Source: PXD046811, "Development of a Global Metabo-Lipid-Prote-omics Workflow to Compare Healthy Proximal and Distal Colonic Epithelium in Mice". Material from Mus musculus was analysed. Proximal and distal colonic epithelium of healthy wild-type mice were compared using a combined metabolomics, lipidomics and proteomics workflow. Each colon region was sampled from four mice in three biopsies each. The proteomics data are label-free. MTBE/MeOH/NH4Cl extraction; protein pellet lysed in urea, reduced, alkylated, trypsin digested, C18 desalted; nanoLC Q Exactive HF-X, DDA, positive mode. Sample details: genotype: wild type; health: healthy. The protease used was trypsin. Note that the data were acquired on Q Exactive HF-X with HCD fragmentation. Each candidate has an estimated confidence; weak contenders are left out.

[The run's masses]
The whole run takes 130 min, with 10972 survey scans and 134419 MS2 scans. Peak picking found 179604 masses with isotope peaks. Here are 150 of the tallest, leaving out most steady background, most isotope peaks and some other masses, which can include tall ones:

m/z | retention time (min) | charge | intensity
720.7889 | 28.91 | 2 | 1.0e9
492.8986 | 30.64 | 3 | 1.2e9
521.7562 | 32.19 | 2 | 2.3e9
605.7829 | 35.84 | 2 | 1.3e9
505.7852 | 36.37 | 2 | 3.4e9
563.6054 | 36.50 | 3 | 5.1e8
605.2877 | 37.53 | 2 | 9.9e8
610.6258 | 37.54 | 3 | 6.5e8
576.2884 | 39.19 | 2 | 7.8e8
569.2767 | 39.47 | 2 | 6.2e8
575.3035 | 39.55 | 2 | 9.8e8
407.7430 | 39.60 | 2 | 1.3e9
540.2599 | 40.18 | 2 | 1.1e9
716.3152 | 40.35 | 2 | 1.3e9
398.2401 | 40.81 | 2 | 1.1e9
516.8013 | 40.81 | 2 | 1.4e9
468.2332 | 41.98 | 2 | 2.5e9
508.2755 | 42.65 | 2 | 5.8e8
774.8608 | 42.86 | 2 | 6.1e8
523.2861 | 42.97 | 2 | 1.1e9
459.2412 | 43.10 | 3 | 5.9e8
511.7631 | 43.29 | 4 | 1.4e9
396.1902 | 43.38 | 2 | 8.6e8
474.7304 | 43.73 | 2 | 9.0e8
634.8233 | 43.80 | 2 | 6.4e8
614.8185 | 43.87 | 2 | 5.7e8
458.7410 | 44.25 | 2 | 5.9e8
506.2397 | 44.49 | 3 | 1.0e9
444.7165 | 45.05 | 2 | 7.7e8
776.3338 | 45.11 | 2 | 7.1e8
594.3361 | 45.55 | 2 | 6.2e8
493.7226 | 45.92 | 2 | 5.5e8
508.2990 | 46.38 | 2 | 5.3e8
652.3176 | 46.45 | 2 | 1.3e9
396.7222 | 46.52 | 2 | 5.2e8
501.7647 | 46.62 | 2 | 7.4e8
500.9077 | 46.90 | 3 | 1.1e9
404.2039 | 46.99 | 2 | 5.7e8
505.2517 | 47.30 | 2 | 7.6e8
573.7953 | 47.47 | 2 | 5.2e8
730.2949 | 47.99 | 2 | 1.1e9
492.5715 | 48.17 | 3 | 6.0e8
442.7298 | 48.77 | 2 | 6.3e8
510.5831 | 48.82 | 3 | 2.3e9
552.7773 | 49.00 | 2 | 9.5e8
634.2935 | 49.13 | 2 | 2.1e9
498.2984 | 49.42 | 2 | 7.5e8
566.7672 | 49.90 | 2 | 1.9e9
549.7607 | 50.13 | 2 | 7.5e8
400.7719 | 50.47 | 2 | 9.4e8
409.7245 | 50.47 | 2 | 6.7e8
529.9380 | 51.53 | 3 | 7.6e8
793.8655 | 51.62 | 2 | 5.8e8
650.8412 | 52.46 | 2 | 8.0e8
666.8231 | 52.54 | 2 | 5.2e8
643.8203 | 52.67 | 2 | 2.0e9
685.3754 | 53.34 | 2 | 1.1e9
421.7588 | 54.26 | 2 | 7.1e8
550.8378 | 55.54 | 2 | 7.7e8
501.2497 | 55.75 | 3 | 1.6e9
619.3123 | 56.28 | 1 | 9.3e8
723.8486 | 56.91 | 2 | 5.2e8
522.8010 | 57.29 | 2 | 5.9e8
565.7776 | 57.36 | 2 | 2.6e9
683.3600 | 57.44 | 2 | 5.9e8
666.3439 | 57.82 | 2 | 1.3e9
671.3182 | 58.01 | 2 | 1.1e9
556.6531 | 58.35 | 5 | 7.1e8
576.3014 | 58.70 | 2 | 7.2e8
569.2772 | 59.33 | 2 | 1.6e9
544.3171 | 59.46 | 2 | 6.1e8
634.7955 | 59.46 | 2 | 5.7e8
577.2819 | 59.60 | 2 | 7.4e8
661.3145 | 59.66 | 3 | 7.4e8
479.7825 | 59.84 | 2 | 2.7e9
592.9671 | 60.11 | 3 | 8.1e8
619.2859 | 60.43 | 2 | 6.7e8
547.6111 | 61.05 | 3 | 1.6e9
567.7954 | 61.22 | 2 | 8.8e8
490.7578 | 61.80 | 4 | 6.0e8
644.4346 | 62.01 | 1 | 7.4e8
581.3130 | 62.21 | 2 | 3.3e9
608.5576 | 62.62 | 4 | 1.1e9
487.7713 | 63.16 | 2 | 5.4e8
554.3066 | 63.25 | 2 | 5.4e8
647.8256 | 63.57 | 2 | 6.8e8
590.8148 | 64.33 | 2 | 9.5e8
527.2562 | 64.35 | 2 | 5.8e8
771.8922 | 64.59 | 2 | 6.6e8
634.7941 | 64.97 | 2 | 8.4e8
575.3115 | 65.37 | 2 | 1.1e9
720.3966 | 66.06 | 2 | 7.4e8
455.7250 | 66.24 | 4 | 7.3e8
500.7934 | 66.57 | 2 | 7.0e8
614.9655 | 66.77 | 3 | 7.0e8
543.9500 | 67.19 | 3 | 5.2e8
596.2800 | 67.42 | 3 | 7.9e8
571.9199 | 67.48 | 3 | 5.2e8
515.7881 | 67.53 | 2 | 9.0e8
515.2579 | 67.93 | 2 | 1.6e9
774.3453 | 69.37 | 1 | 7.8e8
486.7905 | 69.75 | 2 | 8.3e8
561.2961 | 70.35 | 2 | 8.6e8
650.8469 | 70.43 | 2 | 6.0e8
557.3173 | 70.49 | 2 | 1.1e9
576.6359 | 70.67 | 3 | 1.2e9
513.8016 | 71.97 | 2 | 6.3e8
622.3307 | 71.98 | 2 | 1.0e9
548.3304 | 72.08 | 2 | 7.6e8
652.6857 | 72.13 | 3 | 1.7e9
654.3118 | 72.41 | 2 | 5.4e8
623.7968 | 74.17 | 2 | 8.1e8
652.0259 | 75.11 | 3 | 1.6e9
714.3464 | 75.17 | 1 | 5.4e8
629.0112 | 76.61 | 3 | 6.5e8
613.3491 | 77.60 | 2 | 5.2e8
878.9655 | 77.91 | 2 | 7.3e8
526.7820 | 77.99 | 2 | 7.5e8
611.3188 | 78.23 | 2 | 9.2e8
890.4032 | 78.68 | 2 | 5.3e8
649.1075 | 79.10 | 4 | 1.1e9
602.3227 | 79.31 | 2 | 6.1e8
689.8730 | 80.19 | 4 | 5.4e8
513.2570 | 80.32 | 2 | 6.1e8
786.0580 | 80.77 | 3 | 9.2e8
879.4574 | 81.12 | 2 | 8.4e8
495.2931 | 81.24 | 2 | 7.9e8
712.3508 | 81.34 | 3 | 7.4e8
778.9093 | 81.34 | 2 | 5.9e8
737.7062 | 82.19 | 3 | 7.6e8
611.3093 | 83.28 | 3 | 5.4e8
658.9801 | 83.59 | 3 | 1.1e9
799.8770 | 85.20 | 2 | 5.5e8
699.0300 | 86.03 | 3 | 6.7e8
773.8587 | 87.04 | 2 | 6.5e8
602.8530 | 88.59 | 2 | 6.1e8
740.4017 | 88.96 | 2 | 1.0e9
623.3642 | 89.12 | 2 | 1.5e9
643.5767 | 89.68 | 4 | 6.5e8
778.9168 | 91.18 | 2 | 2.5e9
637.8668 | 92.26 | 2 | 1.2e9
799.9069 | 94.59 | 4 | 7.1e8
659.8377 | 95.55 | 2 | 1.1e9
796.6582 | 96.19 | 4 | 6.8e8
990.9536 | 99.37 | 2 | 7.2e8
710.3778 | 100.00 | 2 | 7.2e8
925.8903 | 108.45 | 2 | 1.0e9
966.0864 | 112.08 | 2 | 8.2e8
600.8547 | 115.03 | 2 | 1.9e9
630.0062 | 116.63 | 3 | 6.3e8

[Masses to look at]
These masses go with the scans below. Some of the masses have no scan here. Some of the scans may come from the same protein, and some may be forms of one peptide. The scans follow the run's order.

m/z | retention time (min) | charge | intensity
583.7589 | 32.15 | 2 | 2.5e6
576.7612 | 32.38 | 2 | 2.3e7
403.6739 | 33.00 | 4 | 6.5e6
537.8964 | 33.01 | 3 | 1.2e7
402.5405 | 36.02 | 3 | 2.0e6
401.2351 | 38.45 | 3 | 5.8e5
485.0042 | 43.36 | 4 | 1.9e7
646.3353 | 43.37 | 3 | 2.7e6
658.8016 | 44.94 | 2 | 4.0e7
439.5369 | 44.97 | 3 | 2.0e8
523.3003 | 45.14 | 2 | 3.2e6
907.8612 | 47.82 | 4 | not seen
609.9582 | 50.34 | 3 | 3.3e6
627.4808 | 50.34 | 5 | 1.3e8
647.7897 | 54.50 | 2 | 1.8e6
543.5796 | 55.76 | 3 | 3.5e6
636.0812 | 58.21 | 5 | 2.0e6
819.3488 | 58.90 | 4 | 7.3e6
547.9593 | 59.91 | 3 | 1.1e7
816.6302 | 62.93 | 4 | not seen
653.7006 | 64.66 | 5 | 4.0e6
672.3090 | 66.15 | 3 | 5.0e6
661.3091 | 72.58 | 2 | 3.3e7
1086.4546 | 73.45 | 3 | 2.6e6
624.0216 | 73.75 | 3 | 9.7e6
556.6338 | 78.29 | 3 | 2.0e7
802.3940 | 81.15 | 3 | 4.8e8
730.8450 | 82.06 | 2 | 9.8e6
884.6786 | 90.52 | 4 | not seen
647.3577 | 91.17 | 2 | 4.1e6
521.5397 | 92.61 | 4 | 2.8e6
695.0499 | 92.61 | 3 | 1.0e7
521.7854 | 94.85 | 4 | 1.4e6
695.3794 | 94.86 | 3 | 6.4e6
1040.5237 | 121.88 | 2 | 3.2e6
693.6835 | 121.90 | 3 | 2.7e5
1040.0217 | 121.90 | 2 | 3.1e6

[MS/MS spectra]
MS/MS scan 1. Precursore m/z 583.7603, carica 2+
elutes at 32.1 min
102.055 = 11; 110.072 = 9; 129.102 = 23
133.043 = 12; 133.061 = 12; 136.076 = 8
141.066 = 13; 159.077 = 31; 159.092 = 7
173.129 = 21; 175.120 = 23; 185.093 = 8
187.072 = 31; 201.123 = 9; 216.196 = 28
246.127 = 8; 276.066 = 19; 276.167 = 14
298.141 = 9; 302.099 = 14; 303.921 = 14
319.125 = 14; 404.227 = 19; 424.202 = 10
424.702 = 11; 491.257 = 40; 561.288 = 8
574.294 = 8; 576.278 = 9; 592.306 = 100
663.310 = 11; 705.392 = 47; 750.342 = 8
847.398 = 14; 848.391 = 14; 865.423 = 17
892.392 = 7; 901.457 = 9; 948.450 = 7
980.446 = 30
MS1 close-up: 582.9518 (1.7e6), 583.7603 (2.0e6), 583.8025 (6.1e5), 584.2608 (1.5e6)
Peak annotations: [(175.120, "y1"), (276.167, "y2"), (404.227, "y3"), (491.257, "y4"), (592.306, "y5"), (705.392, "y6"), (865.423, "y7"), (980.446, "y8"), (187.072, "b2"), (302.099, "b3"), (574.294, "y5-H2O"), (848.391, "y7-NH3"), (424.702, "y7-NH3++"), (159.077, "a2"), (276.066, "internal-DC(cam)"), (102.055, "E immonium"), (133.043, "C(cam) immonium")]
Candidate peptides:
1. GEDC(cam)LTSQTR	firm, 99%

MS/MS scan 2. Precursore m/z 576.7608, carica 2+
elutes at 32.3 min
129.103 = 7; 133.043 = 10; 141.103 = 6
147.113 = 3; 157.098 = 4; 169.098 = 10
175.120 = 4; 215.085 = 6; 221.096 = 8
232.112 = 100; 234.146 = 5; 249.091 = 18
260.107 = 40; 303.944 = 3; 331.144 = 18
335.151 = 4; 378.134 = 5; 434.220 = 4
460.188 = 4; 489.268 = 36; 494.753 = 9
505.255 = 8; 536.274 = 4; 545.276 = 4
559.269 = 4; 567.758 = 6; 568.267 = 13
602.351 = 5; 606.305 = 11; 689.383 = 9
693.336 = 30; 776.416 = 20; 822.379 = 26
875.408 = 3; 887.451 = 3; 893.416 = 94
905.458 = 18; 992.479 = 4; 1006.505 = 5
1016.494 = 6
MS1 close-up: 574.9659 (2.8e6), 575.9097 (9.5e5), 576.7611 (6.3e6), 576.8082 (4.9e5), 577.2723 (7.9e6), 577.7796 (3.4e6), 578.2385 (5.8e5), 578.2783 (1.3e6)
Peak annotations: [(175.120, "y1"), (335.151, "y2"), (434.220, "y3"), (505.255, "y4"), (606.305, "y5"), (693.336, "y6"), (822.379, "y7"), (893.416, "y8"), (992.479, "y9"), (260.107, "b2"), (331.144, "b3"), (460.188, "b4"), (875.408, "y8-H2O"), (133.043, "a1"), (232.112, "a2"), (567.758, "precursor-H2O++")]
Candidate peptides:
1. C(cam)VAESTAVC(cam)R	firm, 99%
Probable second peptide in the scan: M(ox)TESSLPSASK (2+, m/z 577.27): y1 147.113, y2 234.146, b2 249.091, b3 378.134, y5 489.268, y6 602.351, y7 689.383, y8 776.416, y9 905.458, y10 1006.505

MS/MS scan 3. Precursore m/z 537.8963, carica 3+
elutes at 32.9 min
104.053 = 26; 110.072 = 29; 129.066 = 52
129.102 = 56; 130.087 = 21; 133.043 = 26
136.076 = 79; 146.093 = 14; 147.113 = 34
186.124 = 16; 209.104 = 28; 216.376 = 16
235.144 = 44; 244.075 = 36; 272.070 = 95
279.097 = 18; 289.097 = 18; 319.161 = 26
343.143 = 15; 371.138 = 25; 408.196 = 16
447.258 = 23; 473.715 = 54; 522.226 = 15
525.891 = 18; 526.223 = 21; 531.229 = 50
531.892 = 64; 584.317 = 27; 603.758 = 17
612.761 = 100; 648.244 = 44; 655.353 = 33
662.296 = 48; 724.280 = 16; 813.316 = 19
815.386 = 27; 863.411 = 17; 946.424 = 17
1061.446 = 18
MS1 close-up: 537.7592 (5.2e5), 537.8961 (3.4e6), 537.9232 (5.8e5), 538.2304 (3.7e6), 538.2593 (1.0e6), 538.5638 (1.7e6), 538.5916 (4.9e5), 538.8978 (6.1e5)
Peak annotations: [(147.113, "y1"), (319.161, "y3"), (447.258, "y4"), (584.317, "y5"), (655.353, "y6"), (815.386, "y7"), (408.196, "y7++"), (946.424, "y8"), (473.715, "y8++"), (1061.446, "y9"), (531.229, "y9++"), (612.761, "y10++"), (662.296, "y11++"), (289.097, "b2"), (129.102, "y1-H2O"), (130.087, "y1-NH3"), (522.226, "y9-H2O++"), (603.758, "y10-H2O++"), (272.070, "b2-NH3"), (371.138, "b3-NH3"), (648.244, "b5-H2O"), (724.280, "b12-H2O++"), (531.892, "precursor-H2O+++"), (186.124, "internal-KG"), (209.104, "internal-AH"), (279.097, "internal-YD"), (104.053, "M immonium"), (110.072, "H immonium"), (133.043, "C(cam) immonium"), (136.076, "Y immonium")]
Candidate peptides:
1. QC(cam)VYDMC(cam)AHKGDK	firm, 99%

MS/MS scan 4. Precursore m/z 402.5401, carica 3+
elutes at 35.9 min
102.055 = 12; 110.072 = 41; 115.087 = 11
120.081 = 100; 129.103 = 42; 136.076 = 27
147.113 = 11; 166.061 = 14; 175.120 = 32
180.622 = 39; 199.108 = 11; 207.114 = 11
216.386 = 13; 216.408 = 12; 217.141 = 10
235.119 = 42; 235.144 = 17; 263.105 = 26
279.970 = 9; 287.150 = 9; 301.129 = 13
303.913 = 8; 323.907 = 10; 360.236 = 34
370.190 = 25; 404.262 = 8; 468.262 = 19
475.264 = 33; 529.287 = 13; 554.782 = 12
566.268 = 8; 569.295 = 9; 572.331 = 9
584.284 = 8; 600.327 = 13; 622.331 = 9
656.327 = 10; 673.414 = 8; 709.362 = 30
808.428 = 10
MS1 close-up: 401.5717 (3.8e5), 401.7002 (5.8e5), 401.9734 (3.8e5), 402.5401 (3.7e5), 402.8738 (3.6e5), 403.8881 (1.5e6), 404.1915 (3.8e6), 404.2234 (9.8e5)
Peak annotations: [(175.120, "y1"), (360.236, "y3"), (180.622, "y3++"), (475.264, "y4"), (622.331, "y5"), (709.362, "y6"), (808.428, "y7"), (554.782, "y9++"), (235.119, "b2"), (584.284, "b5"), (566.268, "b5-H2O"), (370.190, "a3"), (263.105, "internal-FD"), (301.129, "internal-HY"), (110.072, "H immonium"), (120.081, "F immonium"), (136.076, "Y immonium")]
Candidate peptides:
1. PHYVSFDGKR	firm, 99%

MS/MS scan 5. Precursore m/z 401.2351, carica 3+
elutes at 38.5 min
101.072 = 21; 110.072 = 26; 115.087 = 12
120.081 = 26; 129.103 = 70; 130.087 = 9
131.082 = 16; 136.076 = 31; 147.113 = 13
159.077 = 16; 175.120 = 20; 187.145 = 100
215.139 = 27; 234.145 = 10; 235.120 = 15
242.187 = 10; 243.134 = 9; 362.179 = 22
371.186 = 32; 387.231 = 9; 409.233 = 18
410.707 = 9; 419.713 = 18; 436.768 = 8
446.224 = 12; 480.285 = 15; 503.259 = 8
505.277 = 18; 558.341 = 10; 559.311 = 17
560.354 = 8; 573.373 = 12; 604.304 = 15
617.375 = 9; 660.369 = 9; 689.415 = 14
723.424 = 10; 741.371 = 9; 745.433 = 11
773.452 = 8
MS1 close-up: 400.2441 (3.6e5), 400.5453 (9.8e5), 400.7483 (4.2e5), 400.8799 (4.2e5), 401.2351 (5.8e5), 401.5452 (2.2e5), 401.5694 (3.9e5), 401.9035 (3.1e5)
Peak annotations: [(175.120, "y1"), (617.375, "y5"), (745.433, "y6"), (480.285, "y8++"), (243.134, "b2"), (215.139, "a2"), (101.072, "Q immonium")]
Candidate peptides:
1. LETLQSQVKR	good, 90%

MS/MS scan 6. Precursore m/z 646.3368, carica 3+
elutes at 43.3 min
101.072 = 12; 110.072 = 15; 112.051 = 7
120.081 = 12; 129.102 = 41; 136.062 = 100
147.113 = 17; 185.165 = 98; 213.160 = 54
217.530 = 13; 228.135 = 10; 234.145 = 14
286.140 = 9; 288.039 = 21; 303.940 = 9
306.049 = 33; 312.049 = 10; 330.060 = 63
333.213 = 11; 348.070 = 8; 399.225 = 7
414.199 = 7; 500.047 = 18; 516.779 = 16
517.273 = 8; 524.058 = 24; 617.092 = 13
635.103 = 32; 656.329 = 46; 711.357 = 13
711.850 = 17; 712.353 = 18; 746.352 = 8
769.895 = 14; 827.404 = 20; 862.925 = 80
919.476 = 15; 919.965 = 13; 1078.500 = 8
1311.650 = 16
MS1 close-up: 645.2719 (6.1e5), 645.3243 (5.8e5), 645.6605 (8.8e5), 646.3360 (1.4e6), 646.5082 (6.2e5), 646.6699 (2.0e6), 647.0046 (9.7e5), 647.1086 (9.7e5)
Peak annotations: [(147.113, "y1"), (234.145, "y2"), (333.213, "y3"), (1311.650, "y11"), (656.329, "y11++"), (769.895, "y13++"), (827.404, "y14++"), (862.925, "y15++"), (213.160, "b2"), (399.225, "b4"), (746.352, "b13++"), (129.102, "y1-H2O"), (711.357, "y12-H2O++"), (711.850, "y12-NH3++"), (185.165, "a2"), (228.135, "internal-VQ"), (286.140, "internal-ADV"), (414.199, "internal-ADVQ"), (101.072, "Q immonium"), (110.072, "H immonium"), (712.353, "y12-NH3++ M+1")]
Candidate peptides:
1. VLADVQPC(cam)HNNDKIVSK	firm, 99%

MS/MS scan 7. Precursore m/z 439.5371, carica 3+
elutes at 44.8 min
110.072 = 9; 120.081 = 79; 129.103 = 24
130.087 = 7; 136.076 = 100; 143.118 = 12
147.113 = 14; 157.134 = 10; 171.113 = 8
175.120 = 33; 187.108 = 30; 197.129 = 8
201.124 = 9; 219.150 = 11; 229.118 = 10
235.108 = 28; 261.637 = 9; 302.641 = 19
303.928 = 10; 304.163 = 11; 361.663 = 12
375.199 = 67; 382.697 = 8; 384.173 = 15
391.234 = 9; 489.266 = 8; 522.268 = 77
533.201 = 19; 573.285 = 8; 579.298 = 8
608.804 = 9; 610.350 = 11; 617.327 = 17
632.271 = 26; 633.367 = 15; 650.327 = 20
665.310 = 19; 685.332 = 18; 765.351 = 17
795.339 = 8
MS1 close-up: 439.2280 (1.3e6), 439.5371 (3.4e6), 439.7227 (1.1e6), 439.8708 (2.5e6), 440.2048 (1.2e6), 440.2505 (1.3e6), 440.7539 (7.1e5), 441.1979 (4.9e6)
Peak annotations: [(175.120, "y1"), (304.163, "y2"), (375.199, "y3"), (522.268, "y4"), (261.637, "y4++"), (685.332, "y5"), (533.201, "b4"), (632.271, "b5"), (795.339, "b6"), (201.124, "internal-EV-CO"), (229.118, "internal-EV"), (120.081, "F immonium"), (136.076, "Y immonium")]
Candidate peptides:
1. C(cam)DKEVYFAER	firm, 99%

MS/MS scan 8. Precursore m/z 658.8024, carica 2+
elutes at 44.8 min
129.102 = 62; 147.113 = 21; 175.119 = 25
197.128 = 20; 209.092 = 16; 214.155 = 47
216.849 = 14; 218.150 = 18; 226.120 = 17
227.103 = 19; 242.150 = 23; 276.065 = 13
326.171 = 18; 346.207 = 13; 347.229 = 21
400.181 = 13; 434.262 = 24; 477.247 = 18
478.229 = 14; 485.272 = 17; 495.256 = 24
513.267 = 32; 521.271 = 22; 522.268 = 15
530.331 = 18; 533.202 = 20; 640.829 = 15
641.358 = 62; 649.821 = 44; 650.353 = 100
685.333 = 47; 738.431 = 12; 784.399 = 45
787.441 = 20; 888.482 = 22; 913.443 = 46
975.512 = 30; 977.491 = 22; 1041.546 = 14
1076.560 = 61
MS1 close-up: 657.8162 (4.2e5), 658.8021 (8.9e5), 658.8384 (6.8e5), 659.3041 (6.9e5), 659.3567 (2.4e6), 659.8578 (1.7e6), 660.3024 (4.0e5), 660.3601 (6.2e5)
The same neutral mass as scan 7, at another charge and at about the same time. Shared peaks include that scan's b4, y1, y4 and y5.
Peak annotations: [(175.119, "y1"), (522.268, "y4"), (685.333, "y5"), (784.399, "y6"), (913.443, "y7"), (1041.546, "y8"), (521.271, "y8++"), (276.065, "b2"), (533.202, "b4")]
Candidate peptides:
1. C(cam)DKEVYFAER	firm, 99%
Probable second peptide in the scan: QLTSTQEALQAK (2+, m/z 659.36): y1 147.113, y2 218.150, b2 242.150, y3 346.207, y5 530.331, y8 888.482, y9 975.512, y10 1076.560

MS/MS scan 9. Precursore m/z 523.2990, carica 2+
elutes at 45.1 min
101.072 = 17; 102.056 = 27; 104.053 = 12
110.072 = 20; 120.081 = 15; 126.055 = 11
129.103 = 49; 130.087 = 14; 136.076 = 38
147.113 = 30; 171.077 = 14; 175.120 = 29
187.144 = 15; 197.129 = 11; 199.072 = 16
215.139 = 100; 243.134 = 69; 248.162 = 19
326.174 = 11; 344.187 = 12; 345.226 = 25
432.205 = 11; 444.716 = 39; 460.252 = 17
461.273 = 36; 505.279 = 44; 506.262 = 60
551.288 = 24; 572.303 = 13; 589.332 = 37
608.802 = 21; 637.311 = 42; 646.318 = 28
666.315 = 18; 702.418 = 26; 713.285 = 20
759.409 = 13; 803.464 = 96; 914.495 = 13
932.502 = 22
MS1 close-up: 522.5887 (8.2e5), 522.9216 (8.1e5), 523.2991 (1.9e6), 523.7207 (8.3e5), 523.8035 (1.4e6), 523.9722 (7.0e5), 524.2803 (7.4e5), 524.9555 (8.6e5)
Compared with scan 5, the neutral mass is about 156.10 Da lighter. The peaks in common include that scan's b2. Moved by the same mass: that scan's y5 to 461.273 (y4 here), y6 to 589.332 (y5 here).
Peak annotations: [(147.113, "y1"), (461.273, "y4"), (589.332, "y5"), (702.418, "y6"), (803.464, "y7"), (932.502, "y8"), (243.134, "b2"), (344.187, "b3"), (129.103, "y1-H2O"), (130.087, "y1-NH3"), (572.303, "y5-NH3"), (914.495, "y8-H2O"), (326.174, "b3-H2O"), (215.139, "a2"), (101.072, "Q immonium"), (102.056, "E immonium")]
Candidate peptides:
1. LETLQSQVK	firm, 99%

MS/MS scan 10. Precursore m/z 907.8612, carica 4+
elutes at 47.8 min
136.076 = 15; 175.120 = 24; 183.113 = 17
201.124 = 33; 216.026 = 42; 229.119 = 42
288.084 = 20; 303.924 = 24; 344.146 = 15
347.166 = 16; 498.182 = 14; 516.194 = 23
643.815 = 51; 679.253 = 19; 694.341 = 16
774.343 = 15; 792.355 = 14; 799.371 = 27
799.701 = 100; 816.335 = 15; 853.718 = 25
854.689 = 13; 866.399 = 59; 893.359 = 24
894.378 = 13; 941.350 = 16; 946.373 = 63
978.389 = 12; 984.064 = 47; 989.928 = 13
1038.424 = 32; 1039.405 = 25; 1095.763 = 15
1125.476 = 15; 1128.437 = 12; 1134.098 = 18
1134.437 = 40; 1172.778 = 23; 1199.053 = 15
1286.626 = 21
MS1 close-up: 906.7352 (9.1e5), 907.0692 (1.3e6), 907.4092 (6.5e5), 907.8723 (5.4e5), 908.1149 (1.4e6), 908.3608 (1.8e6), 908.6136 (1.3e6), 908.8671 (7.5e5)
Peak annotations: [(175.120, "y1"), (347.166, "y3"), (1286.626, "y11"), (643.815, "y11++"), (694.341, "y12++"), (774.343, "y13++"), (866.399, "y15++"), (989.928, "y17++"), (816.335, "y21+++"), (854.689, "y22+++"), (946.373, "y24+++"), (984.064, "y25+++"), (1038.424, "y26+++"), (1095.763, "y28+++"), (1134.098, "y29+++"), (229.119, "b2"), (344.146, "b3"), (516.194, "b5"), (679.253, "b6"), (792.355, "b7"), (498.182, "b5-H2O"), (201.124, "a2"), (288.084, "internal-DDG"), (136.076, "Y immonium"), (1134.437, "y29+++ M+1")]
Candidate peptides:
1. LDDGDYLC(cam)DDGC(cam)HNSC(cam)PSC(cam)TPGQTQHYKGDR	good, 90%

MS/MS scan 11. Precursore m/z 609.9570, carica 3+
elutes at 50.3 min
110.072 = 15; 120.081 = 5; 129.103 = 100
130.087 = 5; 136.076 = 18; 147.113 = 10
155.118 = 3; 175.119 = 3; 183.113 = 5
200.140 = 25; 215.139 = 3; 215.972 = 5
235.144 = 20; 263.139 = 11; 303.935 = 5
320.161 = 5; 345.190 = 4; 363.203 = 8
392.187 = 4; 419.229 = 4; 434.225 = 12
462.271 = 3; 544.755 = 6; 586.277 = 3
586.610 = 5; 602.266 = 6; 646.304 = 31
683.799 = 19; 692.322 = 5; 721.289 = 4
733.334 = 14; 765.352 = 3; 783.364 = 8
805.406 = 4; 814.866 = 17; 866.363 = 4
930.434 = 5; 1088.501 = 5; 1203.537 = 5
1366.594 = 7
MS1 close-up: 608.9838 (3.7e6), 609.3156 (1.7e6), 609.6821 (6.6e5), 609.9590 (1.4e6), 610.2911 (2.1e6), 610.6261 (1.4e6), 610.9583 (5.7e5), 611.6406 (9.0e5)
Peak annotations: [(147.113, "y1"), (434.225, "y4"), (646.304, "y6"), (783.364, "y7"), (392.187, "y7++"), (930.434, "y8"), (1088.501, "y10"), (544.755, "y10++"), (1203.537, "y11"), (602.266, "y11++"), (1366.594, "y12"), (683.799, "y12++"), (733.334, "y13++"), (814.866, "y14++"), (586.277, "y15+++"), (200.140, "b2"), (363.203, "b3"), (462.271, "b4"), (129.103, "y1-H2O"), (130.087, "y1-NH3"), (765.352, "y7-H2O"), (183.113, "b2-NH3"), (345.190, "b3-H2O"), (235.144, "internal-YV-CO"), (263.139, "internal-YV"), (110.072, "H immonium"), (120.081, "F immonium"), (136.076, "Y immonium"), (586.610, "y15+++ M+1")]
Candidate peptides:
1. AKYVYDSAFHPDTGEK	firm, 99%

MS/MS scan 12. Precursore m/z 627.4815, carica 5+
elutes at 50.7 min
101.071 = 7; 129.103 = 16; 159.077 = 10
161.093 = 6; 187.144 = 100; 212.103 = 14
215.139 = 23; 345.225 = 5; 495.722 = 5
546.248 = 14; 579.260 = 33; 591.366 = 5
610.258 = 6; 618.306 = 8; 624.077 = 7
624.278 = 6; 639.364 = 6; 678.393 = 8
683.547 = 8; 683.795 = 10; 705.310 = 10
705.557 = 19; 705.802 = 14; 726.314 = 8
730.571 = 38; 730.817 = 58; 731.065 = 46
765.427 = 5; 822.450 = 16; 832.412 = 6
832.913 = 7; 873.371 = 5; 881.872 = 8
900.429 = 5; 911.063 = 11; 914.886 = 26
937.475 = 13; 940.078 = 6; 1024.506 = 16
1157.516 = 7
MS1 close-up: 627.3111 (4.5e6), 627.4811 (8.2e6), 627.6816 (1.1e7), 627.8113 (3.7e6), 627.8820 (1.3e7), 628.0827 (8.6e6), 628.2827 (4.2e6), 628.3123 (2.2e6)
Peak annotations: [(900.429, "y8"), (1157.516, "y10"), (579.260, "y10++"), (914.886, "y15++"), (610.258, "y15+++"), (911.063, "y24+++"), (940.078, "y25+++"), (215.139, "b2"), (129.103, "y1-H2O"), (187.144, "a2"), (624.077, "precursor-NH3^5"), (624.278, "precursor-NH3^5 M+1")]
Candidate peptides:
1. TLTSGGHAEHEGKPYC(cam)NHPC(cam)YSAMFGPK	tentative, 60%
Probable second peptide in the scan: ASASDGSSFVVAR (2+, m/z 627.31): b2 159.077, y3 345.225, y5 591.366, y6 678.393, y7 765.427, y8 822.450, y9 937.475, y10 1024.506

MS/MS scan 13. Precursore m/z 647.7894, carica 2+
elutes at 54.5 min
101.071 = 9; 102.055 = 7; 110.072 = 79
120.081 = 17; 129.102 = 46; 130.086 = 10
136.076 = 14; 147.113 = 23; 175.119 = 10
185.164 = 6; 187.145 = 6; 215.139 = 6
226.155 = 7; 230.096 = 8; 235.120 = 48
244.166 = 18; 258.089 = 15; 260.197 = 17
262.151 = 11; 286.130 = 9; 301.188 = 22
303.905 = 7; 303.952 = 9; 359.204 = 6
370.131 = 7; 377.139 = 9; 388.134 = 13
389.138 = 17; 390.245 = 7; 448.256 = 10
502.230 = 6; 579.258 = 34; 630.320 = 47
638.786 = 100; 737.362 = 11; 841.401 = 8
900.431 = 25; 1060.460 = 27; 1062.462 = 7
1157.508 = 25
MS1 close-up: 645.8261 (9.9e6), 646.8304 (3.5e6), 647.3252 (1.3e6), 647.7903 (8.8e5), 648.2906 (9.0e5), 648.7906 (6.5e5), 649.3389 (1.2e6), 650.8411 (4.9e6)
Peak annotations: [(147.113, "y1"), (244.166, "y2"), (301.188, "y3"), (448.256, "y4"), (737.362, "y7"), (900.431, "y8"), (1060.460, "y9"), (1157.508, "y10"), (579.258, "y10++"), (235.120, "b2"), (129.102, "y1-H2O"), (130.086, "y1-NH3"), (226.155, "y2-H2O"), (377.139, "b3-H2O"), (638.786, "precursor-H2O++"), (230.096, "internal-PC(cam)-CO"), (258.089, "internal-PC(cam)"), (110.072, "H immonium"), (120.081, "F immonium"), (136.076, "Y immonium")]
Candidate peptides:
1. HPC(cam)YSAMFGPK	firm, 99%

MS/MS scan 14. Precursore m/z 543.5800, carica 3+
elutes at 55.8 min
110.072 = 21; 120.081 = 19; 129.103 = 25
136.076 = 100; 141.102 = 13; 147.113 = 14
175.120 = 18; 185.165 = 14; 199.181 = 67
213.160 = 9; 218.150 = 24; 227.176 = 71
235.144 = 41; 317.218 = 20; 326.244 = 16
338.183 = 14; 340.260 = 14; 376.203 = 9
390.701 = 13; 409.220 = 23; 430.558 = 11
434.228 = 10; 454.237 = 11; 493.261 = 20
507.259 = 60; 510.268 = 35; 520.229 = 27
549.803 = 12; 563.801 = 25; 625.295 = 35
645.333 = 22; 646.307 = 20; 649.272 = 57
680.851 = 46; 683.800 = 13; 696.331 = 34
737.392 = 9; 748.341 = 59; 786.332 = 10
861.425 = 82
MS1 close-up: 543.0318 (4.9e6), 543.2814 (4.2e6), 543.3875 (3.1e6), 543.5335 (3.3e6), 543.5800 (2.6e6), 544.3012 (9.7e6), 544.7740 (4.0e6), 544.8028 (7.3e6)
Compared with scan 11, this peptide measures about 199.13 Da lighter. Recurring here: that scan's y1, y4, y6 and y12++.
Peak annotations: [(147.113, "y1"), (434.228, "y4"), (646.307, "y6"), (683.800, "y12++"), (129.103, "y1-H2O"), (235.144, "a2"), (110.072, "H immonium"), (120.081, "F immonium"), (136.076, "Y immonium")]
Candidate peptides:
1. YVYDSAFHPDTGEK	good, 90%
Probable second peptide in the scan: KRHEMPPHIYAIADTAYR (4+, m/z 543.03): y1 175.120, y2 338.183, y3 409.220, y4 510.268, y5 625.295, y6 696.331

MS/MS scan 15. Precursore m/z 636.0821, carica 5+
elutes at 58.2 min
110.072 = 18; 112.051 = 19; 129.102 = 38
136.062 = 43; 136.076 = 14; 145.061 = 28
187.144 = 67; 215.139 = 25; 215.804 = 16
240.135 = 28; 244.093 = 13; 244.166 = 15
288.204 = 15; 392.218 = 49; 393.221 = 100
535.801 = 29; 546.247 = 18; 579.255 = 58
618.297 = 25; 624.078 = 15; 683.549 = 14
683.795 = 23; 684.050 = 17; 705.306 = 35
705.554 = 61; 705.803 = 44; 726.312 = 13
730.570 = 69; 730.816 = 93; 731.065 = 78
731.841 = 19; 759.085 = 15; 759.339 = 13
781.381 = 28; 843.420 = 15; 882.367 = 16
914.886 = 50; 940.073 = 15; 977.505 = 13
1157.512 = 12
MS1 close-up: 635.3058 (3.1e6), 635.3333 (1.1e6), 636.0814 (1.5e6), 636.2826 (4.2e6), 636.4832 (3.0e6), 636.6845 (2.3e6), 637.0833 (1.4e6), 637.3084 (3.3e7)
Peak annotations: [(244.166, "y2"), (1157.512, "y10"), (579.255, "y10++"), (914.886, "y15++"), (940.073, "y25+++"), (145.061, "b1"), (129.102, "y1-H2O"), (240.135, "b2-H2O"), (110.072, "H immonium"), (136.076, "Y immonium")]
Candidate peptides:
1. (carb)-TLTSGGHAEHEGKPYC(cam)NHPC(cam)YSAMFGPK	speculative, 15%
2. TLTSGGHAEHEGK(carb)PYC(cam)NHPC(cam)YSAMFGPK	speculative, 10%

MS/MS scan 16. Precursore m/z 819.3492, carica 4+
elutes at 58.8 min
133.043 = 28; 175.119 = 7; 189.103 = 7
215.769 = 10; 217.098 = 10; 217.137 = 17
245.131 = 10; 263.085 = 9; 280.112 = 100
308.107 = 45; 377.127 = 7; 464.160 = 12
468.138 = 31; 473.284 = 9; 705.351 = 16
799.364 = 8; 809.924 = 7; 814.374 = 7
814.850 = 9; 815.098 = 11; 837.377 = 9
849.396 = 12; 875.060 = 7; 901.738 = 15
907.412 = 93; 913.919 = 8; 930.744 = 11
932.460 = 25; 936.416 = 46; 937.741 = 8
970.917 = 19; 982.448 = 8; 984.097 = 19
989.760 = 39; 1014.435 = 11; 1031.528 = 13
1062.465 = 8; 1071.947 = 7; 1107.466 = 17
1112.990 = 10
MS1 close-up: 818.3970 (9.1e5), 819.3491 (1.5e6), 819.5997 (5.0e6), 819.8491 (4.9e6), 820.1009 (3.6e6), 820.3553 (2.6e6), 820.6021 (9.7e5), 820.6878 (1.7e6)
Peak annotations: [(175.119, "y1"), (932.460, "y8"), (1031.528, "y9"), (705.351, "y13++"), (849.396, "y16++"), (913.919, "y17++"), (982.448, "y18++"), (1062.465, "y19++"), (1112.990, "y20++"), (875.060, "y24+++"), (907.412, "y25+++"), (936.416, "y26+++"), (989.760, "y27+++"), (308.107, "b2"), (468.138, "b3"), (133.043, "a1"), (280.112, "a2"), (814.850, "precursor-H2O++++"), (815.098, "precursor-NH3++++")]
Candidate peptides:
1. C(cam)FC(cam)SPNNGLTC(cam)HEAGC(cam)PSGHVC(cam)EIQAGVR	good, 90%

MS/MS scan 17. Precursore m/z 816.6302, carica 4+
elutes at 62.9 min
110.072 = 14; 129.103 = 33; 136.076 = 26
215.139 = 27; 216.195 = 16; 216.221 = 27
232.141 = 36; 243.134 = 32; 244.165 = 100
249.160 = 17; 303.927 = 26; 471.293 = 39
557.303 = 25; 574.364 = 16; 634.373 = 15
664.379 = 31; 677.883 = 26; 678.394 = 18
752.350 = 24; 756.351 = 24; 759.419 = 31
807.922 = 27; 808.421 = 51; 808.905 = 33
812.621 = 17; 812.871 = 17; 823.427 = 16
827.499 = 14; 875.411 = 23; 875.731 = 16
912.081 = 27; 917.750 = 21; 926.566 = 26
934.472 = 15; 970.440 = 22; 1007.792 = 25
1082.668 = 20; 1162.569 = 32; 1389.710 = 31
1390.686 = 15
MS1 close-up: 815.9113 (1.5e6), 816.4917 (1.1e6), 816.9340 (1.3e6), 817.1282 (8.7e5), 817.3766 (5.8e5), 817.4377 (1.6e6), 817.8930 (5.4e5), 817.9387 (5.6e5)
Peak annotations: [(232.141, "y2"), (823.427, "y7"), (752.350, "y21+++"), (917.750, "y25+++"), (1007.792, "y28+++"), (243.134, "b2"), (215.139, "a2"), (110.072, "H immonium"), (136.076, "Y immonium")]
Candidate peptides:
1. IENGVQAC(cam)HPTGC(cam)GHC(cam)LANGGLHYVTLDGR	tentative, 60%
Probable second peptide in the scan: DYSGQGVVKLDVQPK (2+, m/z 816.94): y2 244.165, y4 471.293, y7 827.499, y8 926.566, b11 1162.569, b13 1389.710

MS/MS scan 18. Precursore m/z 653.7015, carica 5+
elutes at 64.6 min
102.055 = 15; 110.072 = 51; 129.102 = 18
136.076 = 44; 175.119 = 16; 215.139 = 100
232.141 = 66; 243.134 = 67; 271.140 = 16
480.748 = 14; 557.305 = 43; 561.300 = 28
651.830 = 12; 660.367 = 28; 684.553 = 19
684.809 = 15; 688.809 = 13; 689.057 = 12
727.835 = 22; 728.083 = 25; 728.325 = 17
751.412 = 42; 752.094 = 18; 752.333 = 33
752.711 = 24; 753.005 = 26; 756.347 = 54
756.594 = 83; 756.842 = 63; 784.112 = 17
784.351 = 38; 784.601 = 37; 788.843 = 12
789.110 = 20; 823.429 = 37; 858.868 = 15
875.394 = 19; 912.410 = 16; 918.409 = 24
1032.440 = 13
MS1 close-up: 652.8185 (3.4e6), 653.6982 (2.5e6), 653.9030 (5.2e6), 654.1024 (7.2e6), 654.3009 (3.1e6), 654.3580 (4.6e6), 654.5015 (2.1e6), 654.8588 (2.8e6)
Peak annotations: [(175.119, "y1"), (232.141, "y2"), (561.300, "y5"), (660.367, "y6"), (823.429, "y7"), (480.748, "y8++"), (651.830, "y12++"), (875.394, "y24+++"), (243.134, "b2"), (215.139, "a2"), (271.140, "internal-NGV"), (102.055, "E immonium"), (110.072, "H immonium"), (136.076, "Y immonium")]
Candidate peptides:
1. IENGVQAC(cam)HPTGC(cam)GHC(cam)LAN(deam)GGLHYVTLDGR	tentative, 60%
2. IEN(deam)GVQAC(cam)HPTGC(cam)GHC(cam)LANGGLHYVTLDGR	speculative, 15%

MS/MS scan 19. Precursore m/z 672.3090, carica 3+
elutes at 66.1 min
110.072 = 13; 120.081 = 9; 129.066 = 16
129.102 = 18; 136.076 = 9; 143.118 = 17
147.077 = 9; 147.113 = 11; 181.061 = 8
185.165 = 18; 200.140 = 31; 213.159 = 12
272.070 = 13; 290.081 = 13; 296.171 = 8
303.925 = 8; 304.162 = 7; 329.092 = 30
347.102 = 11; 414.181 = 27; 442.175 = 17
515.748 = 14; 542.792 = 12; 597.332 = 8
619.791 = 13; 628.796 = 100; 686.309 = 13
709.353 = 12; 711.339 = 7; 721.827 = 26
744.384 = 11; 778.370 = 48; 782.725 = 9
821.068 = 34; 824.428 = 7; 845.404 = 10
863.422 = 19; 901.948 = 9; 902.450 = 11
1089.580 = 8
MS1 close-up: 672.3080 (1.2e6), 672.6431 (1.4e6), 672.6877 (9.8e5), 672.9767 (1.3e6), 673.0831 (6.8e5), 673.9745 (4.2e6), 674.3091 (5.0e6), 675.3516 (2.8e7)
Peak annotations: [(147.113, "y1"), (515.748, "y8++"), (628.796, "y10++"), (686.309, "y11++"), (778.370, "y13++"), (863.422, "y15++"), (290.081, "b2"), (347.102, "b3"), (129.102, "y1-H2O"), (711.339, "y5-H2O"), (619.791, "y10-H2O++"), (272.070, "b2-H2O"), (329.092, "b3-H2O"), (442.175, "b4-H2O"), (110.072, "H immonium"), (120.081, "F immonium")]
Candidate peptides:
1. EC(cam)GILADPEGPFREC(cam)HK	firm, 99%

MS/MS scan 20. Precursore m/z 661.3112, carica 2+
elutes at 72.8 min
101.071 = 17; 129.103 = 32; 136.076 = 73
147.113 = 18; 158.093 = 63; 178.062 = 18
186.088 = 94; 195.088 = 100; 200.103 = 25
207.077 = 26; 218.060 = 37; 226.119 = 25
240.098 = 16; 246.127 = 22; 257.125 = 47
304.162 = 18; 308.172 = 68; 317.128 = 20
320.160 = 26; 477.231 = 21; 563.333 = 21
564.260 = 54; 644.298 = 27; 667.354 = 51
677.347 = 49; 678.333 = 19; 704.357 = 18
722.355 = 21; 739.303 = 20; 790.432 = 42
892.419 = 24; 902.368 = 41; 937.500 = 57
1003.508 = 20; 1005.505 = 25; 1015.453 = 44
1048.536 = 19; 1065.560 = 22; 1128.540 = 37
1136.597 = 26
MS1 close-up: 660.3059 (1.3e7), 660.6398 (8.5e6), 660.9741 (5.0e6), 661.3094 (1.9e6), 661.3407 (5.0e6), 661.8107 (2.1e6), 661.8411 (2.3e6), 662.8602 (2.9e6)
Peak annotations: [(147.113, "y1"), (892.419, "y9"), (1005.505, "y10"), (218.060, "b2"), (317.128, "b3"), (129.103, "y1-H2O")]
Candidate peptides:
1. GC(cam)VLDVC(cam)LGGGSK	good, 90%
Probable second peptide in the scan: NAAQFLLSTNDK (2+, m/z 661.34): b2 186.088, b3 257.125, y4 477.231, y5 564.260, y6 677.347, y7 790.432, y8 937.500, y9 1065.560, y10 1136.597

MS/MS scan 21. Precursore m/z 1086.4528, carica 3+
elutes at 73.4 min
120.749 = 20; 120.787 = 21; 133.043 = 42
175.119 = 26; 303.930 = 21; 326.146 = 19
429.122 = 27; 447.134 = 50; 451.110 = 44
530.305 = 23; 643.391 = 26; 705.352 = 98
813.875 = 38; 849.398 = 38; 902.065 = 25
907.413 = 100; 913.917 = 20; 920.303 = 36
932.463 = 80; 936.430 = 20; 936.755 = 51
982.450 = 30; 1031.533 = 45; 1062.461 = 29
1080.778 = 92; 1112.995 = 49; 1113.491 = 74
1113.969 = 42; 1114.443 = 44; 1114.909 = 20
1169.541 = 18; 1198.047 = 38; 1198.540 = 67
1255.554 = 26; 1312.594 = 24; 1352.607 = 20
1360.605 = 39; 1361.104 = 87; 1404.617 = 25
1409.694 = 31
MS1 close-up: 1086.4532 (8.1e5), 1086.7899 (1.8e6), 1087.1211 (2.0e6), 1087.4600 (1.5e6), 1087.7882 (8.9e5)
Relative to scan 16, the neutral mass is about 17.03 Da lighter. The peaks in common include scan 16's y8, y9, y13++, y16++, y17++, y18++, y19++ and y20++. Moved by the same mass: that scan's b3 to 451.110.
Peak annotations: [(175.119, "y1"), (530.305, "y5"), (643.391, "y6"), (932.463, "y8"), (1031.533, "y9"), (1409.694, "y13"), (705.352, "y13++"), (813.875, "y15++"), (849.398, "y16++"), (913.917, "y17++"), (982.450, "y18++"), (1062.461, "y19++"), (1112.995, "y20++"), (1169.541, "y21++"), (1198.047, "y22++"), (1360.605, "y25++"), (451.110, "b3"), (920.303, "b8"), (1080.778, "precursor-NH3+++"), (326.146, "internal-PNN"), (133.043, "C(cam) immonium"), (1113.491, "y20++ M+1"), (1198.540, "y22++ M+1"), (1361.104, "y25++ M+1")]
Candidate peptides:
1. C(pyrocam)FC(cam)SPNNGLTC(cam)HEAGC(cam)PSGHVC(cam)EIQAGVR	fair, 75%

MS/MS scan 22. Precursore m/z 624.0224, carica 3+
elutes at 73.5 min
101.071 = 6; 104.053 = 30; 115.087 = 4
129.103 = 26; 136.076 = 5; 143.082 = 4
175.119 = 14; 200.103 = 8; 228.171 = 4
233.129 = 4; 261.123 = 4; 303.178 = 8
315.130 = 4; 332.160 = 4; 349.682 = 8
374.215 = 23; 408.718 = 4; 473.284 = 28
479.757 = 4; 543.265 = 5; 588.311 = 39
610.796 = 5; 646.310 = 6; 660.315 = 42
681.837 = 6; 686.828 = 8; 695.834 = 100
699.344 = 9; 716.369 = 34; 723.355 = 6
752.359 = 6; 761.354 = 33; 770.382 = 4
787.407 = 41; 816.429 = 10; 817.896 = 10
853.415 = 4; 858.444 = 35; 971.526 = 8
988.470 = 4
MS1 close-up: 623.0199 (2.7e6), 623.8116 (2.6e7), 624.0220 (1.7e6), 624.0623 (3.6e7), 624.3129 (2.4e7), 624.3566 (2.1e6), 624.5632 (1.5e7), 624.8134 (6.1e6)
Peak annotations: [(816.429, "y8"), (408.718, "y8++"), (228.171, "b2"), (129.103, "y1-H2O"), (104.053, "M immonium")]
Candidate peptides:
1. VKVNGVDTKLPVMLDGGK	tentative, 60%

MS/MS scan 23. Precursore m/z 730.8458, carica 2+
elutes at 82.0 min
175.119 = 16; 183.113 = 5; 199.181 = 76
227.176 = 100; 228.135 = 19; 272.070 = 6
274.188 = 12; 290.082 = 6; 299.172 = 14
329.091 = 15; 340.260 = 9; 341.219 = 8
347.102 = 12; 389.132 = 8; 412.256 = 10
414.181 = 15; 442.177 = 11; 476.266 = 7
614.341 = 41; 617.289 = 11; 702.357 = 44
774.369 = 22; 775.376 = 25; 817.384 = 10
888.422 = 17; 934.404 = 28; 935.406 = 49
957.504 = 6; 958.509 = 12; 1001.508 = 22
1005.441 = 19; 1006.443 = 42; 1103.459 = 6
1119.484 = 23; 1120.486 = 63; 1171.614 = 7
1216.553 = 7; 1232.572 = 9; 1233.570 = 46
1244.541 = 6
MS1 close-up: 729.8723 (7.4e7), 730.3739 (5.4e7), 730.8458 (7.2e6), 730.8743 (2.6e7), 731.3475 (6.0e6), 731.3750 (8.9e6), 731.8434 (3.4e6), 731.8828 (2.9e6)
Peak annotations: [(175.119, "y1"), (476.266, "y4"), (702.357, "y6"), (817.384, "y7"), (888.422, "y8"), (1001.508, "y9"), (1171.614, "y11"), (290.082, "b2"), (347.102, "b3"), (272.070, "b2-H2O"), (329.091, "b3-H2O"), (442.177, "b4-H2O")]
Candidate peptides:
1. EC(cam)GILADPEGPFR	firm, 99%
Probable second peptide in the scan: ILLNAC(cam)C(cam)PGWVR (2+, m/z 729.87): b2 227.176, y2 274.188, b3 340.260, y5 614.341, y6 774.369, y7 934.404, y8 1005.441, y9 1119.484, y10 1232.572

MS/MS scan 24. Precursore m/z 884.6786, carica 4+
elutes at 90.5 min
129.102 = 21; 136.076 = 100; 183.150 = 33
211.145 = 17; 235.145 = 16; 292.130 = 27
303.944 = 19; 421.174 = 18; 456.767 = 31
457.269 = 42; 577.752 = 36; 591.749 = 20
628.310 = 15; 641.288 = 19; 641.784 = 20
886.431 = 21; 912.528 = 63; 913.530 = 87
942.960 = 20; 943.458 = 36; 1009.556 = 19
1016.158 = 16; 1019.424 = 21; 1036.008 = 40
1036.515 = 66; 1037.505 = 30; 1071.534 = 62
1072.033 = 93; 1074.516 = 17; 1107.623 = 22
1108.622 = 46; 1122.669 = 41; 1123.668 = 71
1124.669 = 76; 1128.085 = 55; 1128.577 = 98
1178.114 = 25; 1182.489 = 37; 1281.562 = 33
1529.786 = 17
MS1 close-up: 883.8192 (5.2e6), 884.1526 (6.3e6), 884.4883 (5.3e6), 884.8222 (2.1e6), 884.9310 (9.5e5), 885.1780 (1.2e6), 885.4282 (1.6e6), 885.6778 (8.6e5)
Peak annotations: [(942.960, "y16++"), (1036.008, "y18++"), (1071.534, "y19++"), (1128.085, "y20++"), (628.310, "b5"), (1019.424, "b9"), (1182.489, "b10"), (591.749, "b10++"), (1281.562, "b11"), (641.288, "b11++"), (129.102, "y1-H2O"), (235.145, "a2"), (136.076, "Y immonium"), (641.784, "b11++ M+1"), (943.458, "y16++ M+1"), (1036.515, "y18++ M+1"), (1072.033, "y19++ M+1")]
Candidate peptides:
1. VYDLHGSC(cam)SYVLASVC(cam)HPKPGDEEFSIVLEK	tentative, 60%

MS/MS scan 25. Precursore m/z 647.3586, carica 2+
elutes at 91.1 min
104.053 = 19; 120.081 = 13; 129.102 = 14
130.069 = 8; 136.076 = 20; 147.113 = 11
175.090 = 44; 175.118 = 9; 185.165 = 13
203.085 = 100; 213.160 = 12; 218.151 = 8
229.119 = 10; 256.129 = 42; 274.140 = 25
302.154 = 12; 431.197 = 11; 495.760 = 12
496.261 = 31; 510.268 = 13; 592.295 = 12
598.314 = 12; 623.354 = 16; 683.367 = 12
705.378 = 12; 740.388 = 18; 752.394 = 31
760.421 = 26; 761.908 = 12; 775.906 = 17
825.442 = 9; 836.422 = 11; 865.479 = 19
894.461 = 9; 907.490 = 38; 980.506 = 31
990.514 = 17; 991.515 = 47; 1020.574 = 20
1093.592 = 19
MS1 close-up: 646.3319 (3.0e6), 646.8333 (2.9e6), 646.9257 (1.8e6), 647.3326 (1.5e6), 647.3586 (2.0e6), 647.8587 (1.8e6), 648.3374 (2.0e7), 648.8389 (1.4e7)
Peak annotations: [(147.113, "y1"), (218.151, "y2"), (760.421, "y7"), (907.490, "y8"), (1020.574, "y9"), (274.140, "b3"), (129.102, "y1-H2O"), (256.129, "b3-H2O"), (120.081, "F immonium")]
Candidate peptides:
1. SSVLFLNSLDAK	good, 90%
Probable second peptide in the scan: MALDIEIATYR (2+, m/z 648.34): y1 175.118, b2 203.085, b4 431.197, y4 510.268, y5 623.354, y6 752.394, y7 865.479, y8 980.506, y9 1093.592

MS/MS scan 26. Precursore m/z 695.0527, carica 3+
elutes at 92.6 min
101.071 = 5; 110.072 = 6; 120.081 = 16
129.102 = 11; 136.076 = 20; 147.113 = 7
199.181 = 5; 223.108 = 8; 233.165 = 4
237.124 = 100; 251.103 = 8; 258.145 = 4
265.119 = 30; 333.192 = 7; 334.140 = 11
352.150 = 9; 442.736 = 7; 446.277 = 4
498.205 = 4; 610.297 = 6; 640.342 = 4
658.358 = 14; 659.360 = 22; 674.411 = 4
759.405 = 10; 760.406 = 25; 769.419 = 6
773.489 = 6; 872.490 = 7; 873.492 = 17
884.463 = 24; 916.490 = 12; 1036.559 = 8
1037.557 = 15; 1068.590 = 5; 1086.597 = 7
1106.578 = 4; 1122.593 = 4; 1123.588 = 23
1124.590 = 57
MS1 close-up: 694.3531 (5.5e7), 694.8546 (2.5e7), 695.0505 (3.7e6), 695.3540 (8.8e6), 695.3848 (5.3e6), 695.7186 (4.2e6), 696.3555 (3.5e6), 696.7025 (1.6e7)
Peak annotations: [(147.113, "y1"), (640.342, "y5"), (884.463, "y7"), (442.736, "y7++"), (1068.590, "y9"), (769.419, "b7"), (916.490, "b8"), (1086.597, "b10"), (129.102, "y1-H2O"), (258.145, "y2-NH3"), (101.071, "Q immonium"), (110.072, "H immonium"), (120.081, "F immonium")]
Candidate peptides:
1. KLQVNGEFVALPFHLDQK	good, 90%
Probable second peptide in the scan: TYSYLTPDLWK (2+, m/z 693.85): b2 265.119, y2 333.192, b3 352.150, y3 446.277, y5 658.358, y6 759.405, y7 872.490

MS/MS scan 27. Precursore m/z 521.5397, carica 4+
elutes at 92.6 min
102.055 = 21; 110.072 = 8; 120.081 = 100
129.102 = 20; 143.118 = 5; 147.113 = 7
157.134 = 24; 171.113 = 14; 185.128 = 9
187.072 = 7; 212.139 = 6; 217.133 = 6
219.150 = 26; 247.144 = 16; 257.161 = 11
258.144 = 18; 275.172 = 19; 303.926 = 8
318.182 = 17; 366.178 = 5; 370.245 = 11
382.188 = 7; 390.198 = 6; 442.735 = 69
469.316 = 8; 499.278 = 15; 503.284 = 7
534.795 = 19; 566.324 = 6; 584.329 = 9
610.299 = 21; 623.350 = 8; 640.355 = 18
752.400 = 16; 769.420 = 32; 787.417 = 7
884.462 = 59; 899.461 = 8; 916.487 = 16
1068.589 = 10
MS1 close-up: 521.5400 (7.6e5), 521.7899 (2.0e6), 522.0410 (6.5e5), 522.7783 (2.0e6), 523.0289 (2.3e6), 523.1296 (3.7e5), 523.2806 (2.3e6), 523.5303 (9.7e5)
The same neutral mass as scan 26, in a different charge state and at about the same time. Recurring here: scan 26's b7, b8, y1, y7, y7++ and y9.
Peak annotations: [(147.113, "y1"), (275.172, "y2"), (390.198, "y3"), (503.284, "y4"), (787.417, "y6"), (884.462, "y7"), (442.735, "y7++"), (499.278, "y8++"), (1068.589, "y9"), (534.795, "y9++"), (584.329, "y10++"), (370.245, "b3"), (469.316, "b4"), (769.420, "b7"), (916.487, "b8"), (129.102, "y1-H2O"), (257.161, "y2-H2O"), (258.144, "y2-NH3"), (566.324, "b5-NH3"), (623.350, "b6-NH3"), (752.400, "b7-NH3"), (899.461, "b8-NH3"), (640.355, "b12-NH3++"), (143.118, "internal-VA-CO"), (157.134, "internal-AL-CO"), (171.113, "internal-VA"), (185.128, "internal-AL"), (187.072, "internal-GE"), (219.150, "internal-FV-CO"), (247.144, "internal-FV"), (318.182, "internal-FVA"), (366.178, "internal-HLD"), (382.188, "internal-PFH"), (610.299, "internal-PFHLD"), (102.055, "E immonium"), (110.072, "H immonium"), (120.081, "F immonium")]
Candidate peptides:
1. KLQVNGEFVALPFHLDQK	firm, 99%

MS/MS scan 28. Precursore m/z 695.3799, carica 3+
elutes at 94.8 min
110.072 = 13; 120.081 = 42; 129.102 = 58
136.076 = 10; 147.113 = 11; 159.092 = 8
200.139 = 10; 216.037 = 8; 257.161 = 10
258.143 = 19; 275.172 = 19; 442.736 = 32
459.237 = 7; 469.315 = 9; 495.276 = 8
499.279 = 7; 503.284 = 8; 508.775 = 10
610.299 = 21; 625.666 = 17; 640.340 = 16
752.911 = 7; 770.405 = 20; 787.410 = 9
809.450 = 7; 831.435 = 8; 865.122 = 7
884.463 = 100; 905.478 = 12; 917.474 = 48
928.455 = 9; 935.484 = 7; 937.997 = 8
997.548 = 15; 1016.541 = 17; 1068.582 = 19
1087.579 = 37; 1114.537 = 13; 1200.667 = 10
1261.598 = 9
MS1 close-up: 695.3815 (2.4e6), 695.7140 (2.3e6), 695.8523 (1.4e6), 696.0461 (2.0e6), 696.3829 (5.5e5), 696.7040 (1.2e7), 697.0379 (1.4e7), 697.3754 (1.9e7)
Compared with scan 26, this peptide measures about 0.98 Da heavier. The peaks in common include that scan's y1, y5, y7, y7++ and y9. Shifted by that mass: scan 26's b7 to 770.405, b8 to 917.474, b10 to 1087.579.
Peak annotations: [(147.113, "y1"), (275.172, "y2"), (503.284, "y4"), (640.340, "y5"), (787.410, "y6"), (884.463, "y7"), (442.736, "y7++"), (997.548, "y8"), (499.279, "y8++"), (1068.582, "y9"), (469.315, "b4"), (770.405, "b7"), (917.474, "b8"), (459.237, "b8++"), (1016.541, "b9"), (508.775, "b9++"), (1087.579, "b10"), (1200.667, "b11"), (905.478, "b16++"), (129.102, "y1-H2O"), (257.161, "y2-H2O"), (258.143, "y2-NH3"), (610.299, "internal-PFHLD"), (110.072, "H immonium"), (120.081, "F immonium")]
Candidate peptides:
1. KLQVN(deam)GEFVALPFHLDQK	good, 95%

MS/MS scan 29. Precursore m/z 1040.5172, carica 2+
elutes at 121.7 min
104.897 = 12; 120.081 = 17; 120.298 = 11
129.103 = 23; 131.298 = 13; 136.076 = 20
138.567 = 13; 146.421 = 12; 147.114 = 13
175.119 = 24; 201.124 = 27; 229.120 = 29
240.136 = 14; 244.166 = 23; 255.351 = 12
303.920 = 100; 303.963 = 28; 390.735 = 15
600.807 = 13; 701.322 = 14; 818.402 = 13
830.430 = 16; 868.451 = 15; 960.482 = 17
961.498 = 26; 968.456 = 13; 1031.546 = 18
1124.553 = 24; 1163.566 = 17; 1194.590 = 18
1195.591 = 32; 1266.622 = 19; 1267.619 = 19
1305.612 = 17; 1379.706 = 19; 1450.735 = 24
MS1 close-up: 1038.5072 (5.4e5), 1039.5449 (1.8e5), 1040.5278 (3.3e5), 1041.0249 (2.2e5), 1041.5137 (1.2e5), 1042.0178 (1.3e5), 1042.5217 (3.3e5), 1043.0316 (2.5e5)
Peak annotations: [(147.114, "y1"), (961.498, "y10"), (1124.553, "y11"), (1195.591, "y12"), (1266.622, "y13"), (1379.706, "y14"), (1450.735, "y15"), (229.120, "b2"), (701.322, "b6"), (129.103, "y1-H2O"), (201.124, "a2"), (136.076, "Y immonium"), (1267.619, "y13 M+1")]
Candidate peptides:
1. DILC(cam)QALAAYAAAC(cam)Q(deam)AAGIK	fair, 80%

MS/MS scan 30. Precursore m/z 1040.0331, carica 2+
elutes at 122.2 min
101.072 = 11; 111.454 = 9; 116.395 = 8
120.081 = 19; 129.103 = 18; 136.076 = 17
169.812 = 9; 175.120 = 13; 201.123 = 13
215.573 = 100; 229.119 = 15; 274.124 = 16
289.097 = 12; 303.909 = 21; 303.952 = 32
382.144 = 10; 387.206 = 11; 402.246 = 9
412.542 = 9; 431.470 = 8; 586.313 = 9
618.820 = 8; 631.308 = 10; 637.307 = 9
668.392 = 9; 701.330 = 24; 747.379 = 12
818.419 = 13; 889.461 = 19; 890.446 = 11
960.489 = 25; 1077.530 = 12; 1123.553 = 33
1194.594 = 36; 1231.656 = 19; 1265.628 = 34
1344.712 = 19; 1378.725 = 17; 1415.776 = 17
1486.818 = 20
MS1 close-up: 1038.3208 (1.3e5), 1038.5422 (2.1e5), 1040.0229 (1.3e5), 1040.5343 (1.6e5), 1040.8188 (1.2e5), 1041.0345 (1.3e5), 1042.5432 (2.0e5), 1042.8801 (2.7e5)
Peak annotations: [(747.379, "y7"), (818.419, "y8"), (889.461, "y9"), (960.489, "y10"), (1123.553, "y11"), (1194.594, "y12"), (1265.628, "y13"), (1378.725, "y14"), (229.119, "b2"), (701.330, "b6"), (129.103, "y1-H2O"), (201.123, "a2"), (387.206, "internal-ILC(cam)"), (101.072, "Q immonium"), (136.076, "Y immonium")]
Candidate peptides:
1. DILC(cam)QALAAYAAAC(cam)QAAGIK	good, 90%

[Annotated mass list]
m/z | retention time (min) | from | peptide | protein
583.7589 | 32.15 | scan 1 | GEDC(cam)LTSQTR | Dnajc10
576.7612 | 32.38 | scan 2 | C(cam)VAESTAVC(cam)R | Fcgbp
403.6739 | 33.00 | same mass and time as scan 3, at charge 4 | QC(cam)VYDMC(cam)AHKGDK | Fcgbp
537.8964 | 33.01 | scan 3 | QC(cam)VYDMC(cam)AHKGDK | Fcgbp
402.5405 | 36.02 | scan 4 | PHYVSFDGKR | Fcgbp
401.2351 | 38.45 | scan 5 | LETLQSQVKR | Dnajc10
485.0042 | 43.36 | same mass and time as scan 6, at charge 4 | VLADVQPC(cam)HNNDKIVSK | Fcgbp
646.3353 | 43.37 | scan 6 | VLADVQPC(cam)HNNDKIVSK | Fcgbp
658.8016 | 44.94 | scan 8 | C(cam)DKEVYFAER | Crip1
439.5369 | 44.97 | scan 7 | C(cam)DKEVYFAER | Crip1
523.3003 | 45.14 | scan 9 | LETLQSQVK | Dnajc10
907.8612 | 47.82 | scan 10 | LDDGDYLC(cam)DDGC(cam)HNSC(cam)PSC(cam)TPGQTQHYKGDR | Fcgbp
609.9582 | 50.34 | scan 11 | AKYVYDSAFHPDTGEK | Sfxn3
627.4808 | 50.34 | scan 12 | TLTSGGHAEHEGKPYC(cam)NHPC(cam)YSAMFGPK (uncertain) | Crip1, if the peptide is right
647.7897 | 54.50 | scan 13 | HPC(cam)YSAMFGPK | Crip1
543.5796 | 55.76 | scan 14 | YVYDSAFHPDTGEK | Sfxn3
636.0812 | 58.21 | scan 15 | (carb)-TLTSGGHAEHEGKPYC(cam)NHPC(cam)YSAMFGPK (only a guess) | Crip1, if the peptide is right
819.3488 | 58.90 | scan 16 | C(cam)FC(cam)SPNNGLTC(cam)HEAGC(cam)PSGHVC(cam)EIQAGVR | Fcgbp
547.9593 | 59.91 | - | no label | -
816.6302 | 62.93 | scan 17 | IENGVQAC(cam)HPTGC(cam)GHC(cam)LANGGLHYVTLDGR (uncertain) | Fcgbp, if the peptide is right
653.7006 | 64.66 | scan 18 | IENGVQAC(cam)HPTGC(cam)GHC(cam)LAN(deam)GGLHYVTLDGR (uncertain) | Fcgbp, if the peptide is right
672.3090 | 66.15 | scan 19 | EC(cam)GILADPEGPFREC(cam)HK | Fcgbp
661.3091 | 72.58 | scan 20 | GC(cam)VLDVC(cam)LGGGSK | Fcgbp
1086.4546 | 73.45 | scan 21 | C(pyrocam)FC(cam)SPNNGLTC(cam)HEAGC(cam)PSGHVC(cam)EIQAGVR (uncertain) | Fcgbp, if the peptide is right
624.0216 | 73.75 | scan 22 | VKVNGVDTKLPVMLDGGK (uncertain) | Fcgbp, if the peptide is right
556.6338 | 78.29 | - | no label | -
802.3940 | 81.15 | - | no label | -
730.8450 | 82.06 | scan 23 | EC(cam)GILADPEGPFR | Fcgbp
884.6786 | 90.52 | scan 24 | VYDLHGSC(cam)SYVLASVC(cam)HPKPGDEEFSIVLEK (uncertain) | Fcgbp, if the peptide is right
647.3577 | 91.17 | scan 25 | SSVLFLNSLDAK | Dnajc10
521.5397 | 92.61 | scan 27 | KLQVNGEFVALPFHLDQK | Fcgbp
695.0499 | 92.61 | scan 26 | KLQVNGEFVALPFHLDQK | Fcgbp
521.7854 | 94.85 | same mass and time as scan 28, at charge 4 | KLQVN(deam)GEFVALPFHLDQK | Fcgbp
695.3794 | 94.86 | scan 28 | KLQVN(deam)GEFVALPFHLDQK | Fcgbp
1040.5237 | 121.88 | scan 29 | DILC(cam)QALAAYAAAC(cam)Q(deam)AAGIK (uncertain) | Fcgbp, if the peptide is right
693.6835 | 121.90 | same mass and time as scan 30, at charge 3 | DILC(cam)QALAAYAAAC(cam)QAAGIK | Fcgbp
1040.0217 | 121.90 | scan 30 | DILC(cam)QALAAYAAAC(cam)QAAGIK | Fcgbp

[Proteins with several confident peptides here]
- Scans 1, 5, 9 and 25: 4 peptides of DnaJ homolog subfamily C member 10 (Dnajc10, Q9DC23). These scans cover residues 267-276, 326-337 and 779-788 of its 793 residues.
- Scans 2, 3, 4, 6, 10, 16, 19, 20, 23, 26, 27, 28 and 30: 11 peptides of Mucin-2 (Fcgbp, E9Q9C6). These scans cover residues 48-57, 226-256, 454-463, 648-664, 1484-1516, 1730-1747, 2253-2265, 2376-2404 and 2455-2471 of its 2583 residues. Scans 17, 18, 21, 22, 24 and 29 may belong here too.
- Scans 7, 8 and 13: 2 peptides of Cysteine-rich protein 1 (Crip1, P63254). These scans cover residues 7-16 and 54-64 of its 77 residues. Scans 12 and 15 may belong here too.
- Scans 11 and 14: 2 peptides of Sideroflexin-3 (Sfxn3, Q91V61). These scans cover residues 70-85 of its 321 residues.